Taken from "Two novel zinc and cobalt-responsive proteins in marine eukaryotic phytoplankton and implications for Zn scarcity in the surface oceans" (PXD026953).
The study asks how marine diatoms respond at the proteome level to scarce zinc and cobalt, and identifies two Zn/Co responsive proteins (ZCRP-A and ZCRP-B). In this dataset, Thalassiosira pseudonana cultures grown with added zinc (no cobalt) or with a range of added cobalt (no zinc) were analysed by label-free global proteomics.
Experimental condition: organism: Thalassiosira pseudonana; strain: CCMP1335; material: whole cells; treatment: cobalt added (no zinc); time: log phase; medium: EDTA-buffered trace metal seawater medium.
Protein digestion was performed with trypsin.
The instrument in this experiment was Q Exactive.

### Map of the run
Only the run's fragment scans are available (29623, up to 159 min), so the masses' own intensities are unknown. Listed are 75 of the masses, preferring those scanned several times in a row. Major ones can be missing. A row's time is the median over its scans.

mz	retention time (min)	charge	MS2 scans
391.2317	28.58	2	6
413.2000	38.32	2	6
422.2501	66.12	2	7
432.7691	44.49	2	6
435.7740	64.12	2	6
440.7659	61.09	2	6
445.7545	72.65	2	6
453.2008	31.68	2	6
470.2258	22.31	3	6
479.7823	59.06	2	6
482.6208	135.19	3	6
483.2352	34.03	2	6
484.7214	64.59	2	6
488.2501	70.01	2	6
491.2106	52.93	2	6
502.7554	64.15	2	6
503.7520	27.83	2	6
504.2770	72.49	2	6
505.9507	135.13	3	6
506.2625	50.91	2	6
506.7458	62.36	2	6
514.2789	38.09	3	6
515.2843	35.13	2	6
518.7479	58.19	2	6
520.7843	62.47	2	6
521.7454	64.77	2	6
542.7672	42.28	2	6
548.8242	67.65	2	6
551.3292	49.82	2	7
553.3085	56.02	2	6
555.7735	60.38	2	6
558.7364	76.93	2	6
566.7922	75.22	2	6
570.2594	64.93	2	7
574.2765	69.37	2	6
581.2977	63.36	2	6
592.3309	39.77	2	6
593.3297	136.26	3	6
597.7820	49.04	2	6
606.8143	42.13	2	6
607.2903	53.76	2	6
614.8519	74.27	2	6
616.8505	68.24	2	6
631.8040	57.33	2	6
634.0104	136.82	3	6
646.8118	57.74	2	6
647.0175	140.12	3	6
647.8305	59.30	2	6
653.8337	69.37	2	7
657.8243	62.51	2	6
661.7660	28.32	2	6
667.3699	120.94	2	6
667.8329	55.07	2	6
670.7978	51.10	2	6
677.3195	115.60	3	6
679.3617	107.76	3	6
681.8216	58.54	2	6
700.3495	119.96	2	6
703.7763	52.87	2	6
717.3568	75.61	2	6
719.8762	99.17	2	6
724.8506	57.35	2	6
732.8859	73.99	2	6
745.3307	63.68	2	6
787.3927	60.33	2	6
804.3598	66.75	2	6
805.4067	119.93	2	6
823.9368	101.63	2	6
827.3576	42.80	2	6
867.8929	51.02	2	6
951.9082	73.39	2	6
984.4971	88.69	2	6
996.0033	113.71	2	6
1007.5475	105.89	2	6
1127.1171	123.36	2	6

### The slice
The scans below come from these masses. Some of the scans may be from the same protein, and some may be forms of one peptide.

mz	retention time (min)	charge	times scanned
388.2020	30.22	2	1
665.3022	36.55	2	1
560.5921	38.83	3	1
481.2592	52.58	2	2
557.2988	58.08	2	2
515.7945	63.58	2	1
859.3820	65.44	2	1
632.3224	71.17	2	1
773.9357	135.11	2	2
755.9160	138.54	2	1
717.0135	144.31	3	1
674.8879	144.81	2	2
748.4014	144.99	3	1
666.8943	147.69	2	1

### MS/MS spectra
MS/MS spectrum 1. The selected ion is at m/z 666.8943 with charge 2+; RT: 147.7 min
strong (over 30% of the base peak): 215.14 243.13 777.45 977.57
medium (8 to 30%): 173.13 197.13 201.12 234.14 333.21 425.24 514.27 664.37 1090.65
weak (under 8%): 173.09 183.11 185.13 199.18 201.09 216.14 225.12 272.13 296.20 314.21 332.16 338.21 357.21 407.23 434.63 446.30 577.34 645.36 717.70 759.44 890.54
Best match: EIISLISMLVSK
How sure: 99%
Also possible: none in contention
Ion assignments: 173.13 [int(IS-CO)], 183.11 [int(IS-H2O)], 201.12 [int(IS)], 215.14 [a2], 216.14 [y2-H2O], 225.12 [b2-H2O], 234.14 [y2], 243.13 [b2], 296.20 [int(IIS-H2O)], 314.21 [int(IIS)], 332.16 [int(ISM)], 333.21 [y3], 338.21 [b3-H2O], 425.24 [b4-H2O], 446.30 [y4], 577.34 [y5], 664.37 [y6], 759.44 [y7-H2O], 777.45 [y7], 890.54 [y8], 977.57 [y9], 1090.65 [y10]

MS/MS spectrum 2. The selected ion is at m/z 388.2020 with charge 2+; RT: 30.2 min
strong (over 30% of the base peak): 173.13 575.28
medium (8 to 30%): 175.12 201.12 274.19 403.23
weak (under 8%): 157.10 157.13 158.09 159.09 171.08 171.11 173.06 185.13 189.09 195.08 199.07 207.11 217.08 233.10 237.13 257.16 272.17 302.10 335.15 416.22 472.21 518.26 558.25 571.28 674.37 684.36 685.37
Best match: SLGDEVR
How sure: 90%
Also possible: none in contention
Ion assignments: 158.09 [y1-NH3], 171.11 [int(LG)], 173.06 [int(GD)], 173.13 [a2], 175.12 [y1], 201.12 [b2], 257.16 [y2-NH3], 274.19 [y2], 302.10 [int(GDE)], 403.23 [y3], 518.26 [y4], 558.25 [y5-NH3], 575.28 [y5]

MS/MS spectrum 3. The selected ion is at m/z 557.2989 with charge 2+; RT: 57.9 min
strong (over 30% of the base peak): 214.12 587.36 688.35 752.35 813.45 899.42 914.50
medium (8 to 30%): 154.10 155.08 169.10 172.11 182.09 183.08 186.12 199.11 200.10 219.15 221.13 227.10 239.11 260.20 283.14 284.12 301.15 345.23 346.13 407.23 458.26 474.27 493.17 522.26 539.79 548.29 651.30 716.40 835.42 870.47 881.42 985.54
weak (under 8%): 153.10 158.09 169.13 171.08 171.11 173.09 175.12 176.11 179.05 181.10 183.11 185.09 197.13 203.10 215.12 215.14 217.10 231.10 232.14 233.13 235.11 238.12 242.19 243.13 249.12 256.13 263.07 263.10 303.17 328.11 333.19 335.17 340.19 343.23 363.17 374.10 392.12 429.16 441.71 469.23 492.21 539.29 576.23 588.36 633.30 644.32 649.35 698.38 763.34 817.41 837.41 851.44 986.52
Best match: QATPELELGR
How sure: 99%
Also possible: none in contention
Ion assignments: 155.08 [int(AT-H2O)], 158.09 [y1-NH3], 171.11 [int(LG)], 172.11 [a2], 173.09 [int(AT)], 175.12 [y1], 181.10 [int(TP-H2O)], 182.09 [b2-H2O], 183.08 [b2-NH3], 199.11 [int(TP)], 200.10 [b2], 215.14 [int(EL-CO)], 227.10 [int(PE)], 232.14 [y2], 243.13 [int(EL)], 283.14 [b3-H2O], 284.12 [b3-NH3], 301.15 [b3], 340.19 [int(PEL)], 345.23 [y3], 407.23 [y7++], 469.23 [int(PELE)], 474.27 [y4], 548.29 [p-H2O++], 587.36 [y5], 698.38 [y6-H2O], 716.40 [y6], 752.35 [b7-NH3], 813.45 [y7], 914.50 [y8], 985.54 [y9]

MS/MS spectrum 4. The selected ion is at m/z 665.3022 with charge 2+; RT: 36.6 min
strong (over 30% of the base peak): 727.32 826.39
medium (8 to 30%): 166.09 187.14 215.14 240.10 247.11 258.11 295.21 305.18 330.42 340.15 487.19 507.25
Best match: QEVM(ox)VGYSDSAK
How sure: 90%
Also possible: none in contention
Ion assignments: 240.10 [b2-H2O], 247.11 [int(VM(ox))], 258.11 [b2], 305.18 [y3], 340.15 [b3-NH3], 487.19 [b4-NH3], 507.25 [y5], 727.32 [y7], 826.39 [y8]

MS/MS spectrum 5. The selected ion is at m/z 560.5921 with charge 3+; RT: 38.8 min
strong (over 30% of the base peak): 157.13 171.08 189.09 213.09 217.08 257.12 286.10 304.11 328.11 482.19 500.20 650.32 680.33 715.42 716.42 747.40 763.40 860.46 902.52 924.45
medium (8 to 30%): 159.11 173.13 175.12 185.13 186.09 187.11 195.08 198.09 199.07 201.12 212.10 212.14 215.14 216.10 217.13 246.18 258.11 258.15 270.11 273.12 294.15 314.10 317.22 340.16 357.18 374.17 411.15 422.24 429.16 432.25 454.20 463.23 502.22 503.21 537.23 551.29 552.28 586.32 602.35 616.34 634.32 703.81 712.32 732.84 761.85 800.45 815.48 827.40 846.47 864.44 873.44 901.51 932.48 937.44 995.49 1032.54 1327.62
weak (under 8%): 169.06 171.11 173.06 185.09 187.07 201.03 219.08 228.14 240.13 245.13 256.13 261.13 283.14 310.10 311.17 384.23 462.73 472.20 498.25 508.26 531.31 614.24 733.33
Best match: AANPDDTAPFEEM(ox)KK
How sure: 98%
Also possible: none in contention
Ion assignments: 257.12 [b3], 422.24 [y3], 462.73 [y7++], 498.25 [y8++], 551.29 [y4], 616.34 [y5-CH4SO], 680.33 [y5], 703.81 [y12-NH3++], 712.32 [y12++], 763.40 [y6-CH4SO], 827.40 [y6], 860.46 [y7-CH4SO], 924.45 [y7], 995.49 [y8], 1032.54 [y9-CH4SO]

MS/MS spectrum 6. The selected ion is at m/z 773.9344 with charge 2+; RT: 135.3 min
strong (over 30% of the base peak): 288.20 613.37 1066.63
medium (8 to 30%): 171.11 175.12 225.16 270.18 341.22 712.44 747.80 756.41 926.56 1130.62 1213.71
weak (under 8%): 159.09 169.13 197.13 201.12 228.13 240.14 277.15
Best match: VAVFGM(ox)TLVPLDIR
How sure: 99%
Also possible: none in contention
Ion assignments: 169.13 [int(VP-CO)], 171.11 [b2], 175.12 [y1], 197.13 [int(VP)], 270.18 [b3], 288.20 [y2], 613.37 [y5], 712.44 [y6], 926.56 [y8], 1066.63 [y10-CH4SO], 1130.62 [y10]

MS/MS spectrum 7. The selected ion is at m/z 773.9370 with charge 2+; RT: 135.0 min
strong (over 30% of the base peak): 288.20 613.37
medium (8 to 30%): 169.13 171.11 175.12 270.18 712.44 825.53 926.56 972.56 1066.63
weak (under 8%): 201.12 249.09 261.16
The same precursor as scan 6 and at about the same time. Shared peaks include that scan's b2, b3, y1, y2, y5, y6 and y8.
Best match: VAVFGM(ox)TLVPLDIR
How sure: 99%
Also possible: none in contention
Ion assignments: 171.11 [b2], 175.12 [y1], 249.09 [int(M(ox)T)], 270.18 [b3], 288.20 [y2], 613.37 [y5], 712.44 [y6], 825.53 [y7], 926.56 [y8], 1066.63 [y10-CH4SO]

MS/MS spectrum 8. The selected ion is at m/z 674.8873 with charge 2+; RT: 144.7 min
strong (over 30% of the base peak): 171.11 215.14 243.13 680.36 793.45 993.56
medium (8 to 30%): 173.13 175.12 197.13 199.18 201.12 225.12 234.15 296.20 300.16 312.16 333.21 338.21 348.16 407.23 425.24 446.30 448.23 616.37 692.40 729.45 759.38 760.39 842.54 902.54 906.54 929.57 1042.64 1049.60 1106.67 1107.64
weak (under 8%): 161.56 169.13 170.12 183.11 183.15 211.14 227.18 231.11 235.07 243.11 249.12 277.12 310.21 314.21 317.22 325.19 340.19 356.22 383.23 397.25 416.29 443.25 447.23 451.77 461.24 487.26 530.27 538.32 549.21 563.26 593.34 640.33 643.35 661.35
Against scan 1, this peptide measures about 15.99 Da heavier. The peaks in common include that scan's b2, y2, y3 and y4. Shifted by that mass: scan 1's y5 to 593.34, y6 to 680.36, y7 to 793.45, y8 to 906.54, y9 to 993.56.
Best match: EIISLISM(ox)LVSK
How sure: 90%
Also possible: none in contention
Ion assignments: 173.13 [int(IS-CO)], 183.11 [int(IS-H2O)], 199.18 [int(II-CO)], 201.12 [int(IS)], 215.14 [a2], 225.12 [b2-H2O], 227.18 [int(II)], 234.15 [y2], 235.07 [int(SM(ox))], 243.13 [b2], 296.20 [int(IIS-H2O)], 314.21 [int(IIS)], 333.21 [y3], 338.21 [b3-H2O], 348.16 [int(ISM(ox))], 356.22 [b3], 425.24 [b4-H2O], 443.25 [b4], 446.30 [y4], 447.23 [int(SM(ox)LV)], 538.32 [b5-H2O], 593.34 [y5], 616.37 [y6-CH4SO], 680.36 [y6], 729.45 [y7-CH4SO], 793.45 [y7], 842.54 [y8-CH4SO], 906.54 [y8], 929.57 [y9-CH4SO], 993.56 [y9]

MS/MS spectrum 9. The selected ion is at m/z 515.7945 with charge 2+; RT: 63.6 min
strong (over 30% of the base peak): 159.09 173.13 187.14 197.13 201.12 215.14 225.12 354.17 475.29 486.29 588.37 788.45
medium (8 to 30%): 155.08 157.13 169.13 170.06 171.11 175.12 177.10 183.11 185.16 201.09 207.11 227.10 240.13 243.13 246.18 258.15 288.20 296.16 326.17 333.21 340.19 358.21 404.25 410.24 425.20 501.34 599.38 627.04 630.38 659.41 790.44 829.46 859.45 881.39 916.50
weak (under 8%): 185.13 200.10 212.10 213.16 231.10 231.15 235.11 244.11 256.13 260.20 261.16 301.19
Best match: ELEALAASVK
How sure: 99%
Also possible: none in contention
Ion assignments: 215.14 [a2], 225.12 [b2-H2O], 240.13 [int(ASV-H2O)], 243.13 [b2], 246.18 [y2], 258.15 [int(ASV)], 333.21 [y3], 354.17 [b3-H2O], 404.25 [y4], 425.20 [b4-H2O], 475.29 [y5], 588.37 [y6], 659.41 [y7], 788.45 [y8]

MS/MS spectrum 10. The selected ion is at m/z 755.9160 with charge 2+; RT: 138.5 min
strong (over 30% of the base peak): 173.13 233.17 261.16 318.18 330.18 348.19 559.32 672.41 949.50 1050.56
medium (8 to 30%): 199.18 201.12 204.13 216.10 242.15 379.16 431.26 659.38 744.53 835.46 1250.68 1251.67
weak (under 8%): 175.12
Best match: LFSITNYLGAINGK
How sure: 99%
Also possible: none in contention
Ion assignments: 173.13 [int(SI-CO)], 201.12 [int(SI)], 204.13 [y2], 216.10 [int(TN)], 233.17 [a2], 242.15 [int(LGA)], 261.16 [b2], 318.18 [y3], 330.18 [b3-H2O], 348.19 [b3], 379.16 [int(TNY)], 431.26 [y4], 559.32 [y6], 672.41 [y7], 835.46 [y8], 949.50 [y9], 1050.56 [y10], 1250.68 [y12]

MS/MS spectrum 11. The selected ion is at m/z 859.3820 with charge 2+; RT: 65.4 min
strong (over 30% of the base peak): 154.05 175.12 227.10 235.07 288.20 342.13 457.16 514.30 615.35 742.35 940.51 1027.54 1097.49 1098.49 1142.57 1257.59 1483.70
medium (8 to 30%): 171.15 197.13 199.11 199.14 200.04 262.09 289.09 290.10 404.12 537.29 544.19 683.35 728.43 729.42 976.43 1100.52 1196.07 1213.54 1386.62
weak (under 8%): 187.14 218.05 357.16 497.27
Best match: SM(ox)PEDDSPDLTPELR
How sure: 99%
Also possible: none in contention
Ion assignments: 175.12 [y1], 199.11 [int(TP)], 227.10 [int(PE)], 235.07 [b2], 288.20 [y2], 342.13 [int(PED)], 457.16 [int(PEDD)], 497.27 [y4-NH3], 514.30 [y4], 544.19 [int(PEDDS)], 615.35 [y5], 728.43 [y6], 742.35 [y13++], 940.51 [y8], 1027.54 [y9], 1142.57 [y10], 1257.59 [y11], 1483.70 [y13]

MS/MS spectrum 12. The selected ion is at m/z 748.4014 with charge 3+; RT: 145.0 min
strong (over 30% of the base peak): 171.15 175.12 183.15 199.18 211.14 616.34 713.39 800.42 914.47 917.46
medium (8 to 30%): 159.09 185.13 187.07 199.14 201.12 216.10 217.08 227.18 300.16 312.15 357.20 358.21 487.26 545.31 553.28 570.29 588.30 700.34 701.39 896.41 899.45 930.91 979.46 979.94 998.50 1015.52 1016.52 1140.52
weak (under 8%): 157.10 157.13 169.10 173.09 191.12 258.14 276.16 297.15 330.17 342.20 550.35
Best match: VVPLFETLTDLTNSPAQLER
How sure: 90%
Also possible: none in contention
Ion assignments: 169.10 [int(PA)], 171.15 [a2], 175.12 [y1], 183.15 [int(PL-CO)], 199.14 [b2], 211.14 [int(PL)], 216.10 [int(TN)], 217.08 [int(TD)], 297.15 [int(PAQ)], 312.15 [int(LTD-H2O)], 330.17 [int(LTD)], 357.20 [y6++], 358.21 [int(PLF)], 487.26 [int(PLFE)], 545.31 [y4], 588.30 [int(PLFET)], 616.34 [y5], 701.39 [int(PLFETL)], 713.39 [y6], 800.42 [y7], 914.47 [y8], 998.50 [y9-NH3], 1015.52 [y9], 1016.52 [y9 isotope]

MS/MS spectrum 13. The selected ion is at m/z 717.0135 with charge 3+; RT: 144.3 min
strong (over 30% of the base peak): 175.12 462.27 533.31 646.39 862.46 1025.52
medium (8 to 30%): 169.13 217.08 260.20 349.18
Best match: M(ox)FLNDLNM(ox)LYSELAISSR
How sure: 90%
Also possible: none in contention
Ion assignments: 175.12 [y1], 217.08 [int(SE)], 349.18 [y3], 462.27 [y4], 533.31 [y5], 646.39 [y6], 862.46 [y8], 1025.52 [y9]

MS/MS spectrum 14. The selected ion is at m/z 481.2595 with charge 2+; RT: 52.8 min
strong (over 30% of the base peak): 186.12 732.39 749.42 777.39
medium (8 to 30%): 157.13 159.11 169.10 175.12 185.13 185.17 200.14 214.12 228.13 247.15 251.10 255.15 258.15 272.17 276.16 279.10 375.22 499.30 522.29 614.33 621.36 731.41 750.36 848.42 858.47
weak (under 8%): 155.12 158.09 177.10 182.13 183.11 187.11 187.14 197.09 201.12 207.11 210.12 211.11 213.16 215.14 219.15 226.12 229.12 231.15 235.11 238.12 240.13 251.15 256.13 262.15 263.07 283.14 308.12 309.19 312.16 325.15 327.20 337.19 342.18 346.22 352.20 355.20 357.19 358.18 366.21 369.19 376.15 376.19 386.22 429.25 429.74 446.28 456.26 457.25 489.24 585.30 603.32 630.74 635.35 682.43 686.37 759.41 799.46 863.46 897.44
Best match: LAYDINPR
How sure: 99%
Also possible: none in contention
Ion assignments: 157.13 [a2], 158.09 [y1-NH3], 175.12 [y1], 185.13 [b2], 255.15 [y2-NH3], 272.17 [y2], 369.19 [y3-NH3], 386.22 [y3], 499.30 [y4], 614.33 [y5], 777.39 [y6], 848.42 [y7]

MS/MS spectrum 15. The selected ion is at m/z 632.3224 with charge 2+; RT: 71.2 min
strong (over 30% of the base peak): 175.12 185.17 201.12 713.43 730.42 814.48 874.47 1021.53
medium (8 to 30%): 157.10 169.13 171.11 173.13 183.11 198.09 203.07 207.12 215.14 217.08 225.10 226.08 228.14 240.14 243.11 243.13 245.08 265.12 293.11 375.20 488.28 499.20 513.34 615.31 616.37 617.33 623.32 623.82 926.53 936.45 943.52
Best match: QNFGSLEIAER
How sure: 99%
Also possible: none in contention
Ion assignments: 175.12 [y1], 225.10 [b2-H2O], 226.08 [b2-NH3], 243.11 [b2], 375.20 [y3], 488.28 [y4], 617.33 [y5], 623.32 [p-H2O++], 623.82 [p-H2O++ isotope], 730.42 [y6], 874.47 [y8], 1021.53 [y9]

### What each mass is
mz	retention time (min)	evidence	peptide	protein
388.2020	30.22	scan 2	SLGDEVR	PEPC1
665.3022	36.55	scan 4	QEVM(ox)VGYSDSAK	PEPC1
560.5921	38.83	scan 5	AANPDDTAPFEEM(ox)KK	PEPC1
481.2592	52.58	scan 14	LAYDINPR	PEPC1
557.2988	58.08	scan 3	QATPELELGR	PEPC1
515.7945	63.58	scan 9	ELEALAASVK	PEPC1
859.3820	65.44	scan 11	SM(ox)PEDDSPDLTPELR	PEPC1
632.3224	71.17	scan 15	QNFGSLEIAER	PEPC1
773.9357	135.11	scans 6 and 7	VAVFGM(ox)TLVPLDIR	PEPC1
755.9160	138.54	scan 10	LFSITNYLGAINGK	PEPC1
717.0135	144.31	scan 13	M(ox)FLNDLNM(ox)LYSELAISSR	PEPC1
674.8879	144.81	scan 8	EIISLISM(ox)LVSK	PEPC1
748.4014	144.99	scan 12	VVPLFETLTDLTNSPAQLER	PEPC1
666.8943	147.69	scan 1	EIISLISMLVSK	PEPC1

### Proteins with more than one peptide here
- Scans 1, 2, 3, 4, 5, 6, 7, 8, 9, 10, 11, 12, 13, 14 and 15: 13 peptides of phosphoenolpyruvate carboxylase (PEPC1, W8VKT0, Thalassiosira pseudonana). These scans cover residues 32-54, 278-295, 299-308, 406-419, 534-579, 653-663, 718-727, 795-806, 826-832 and 886-900 of its 925 residues.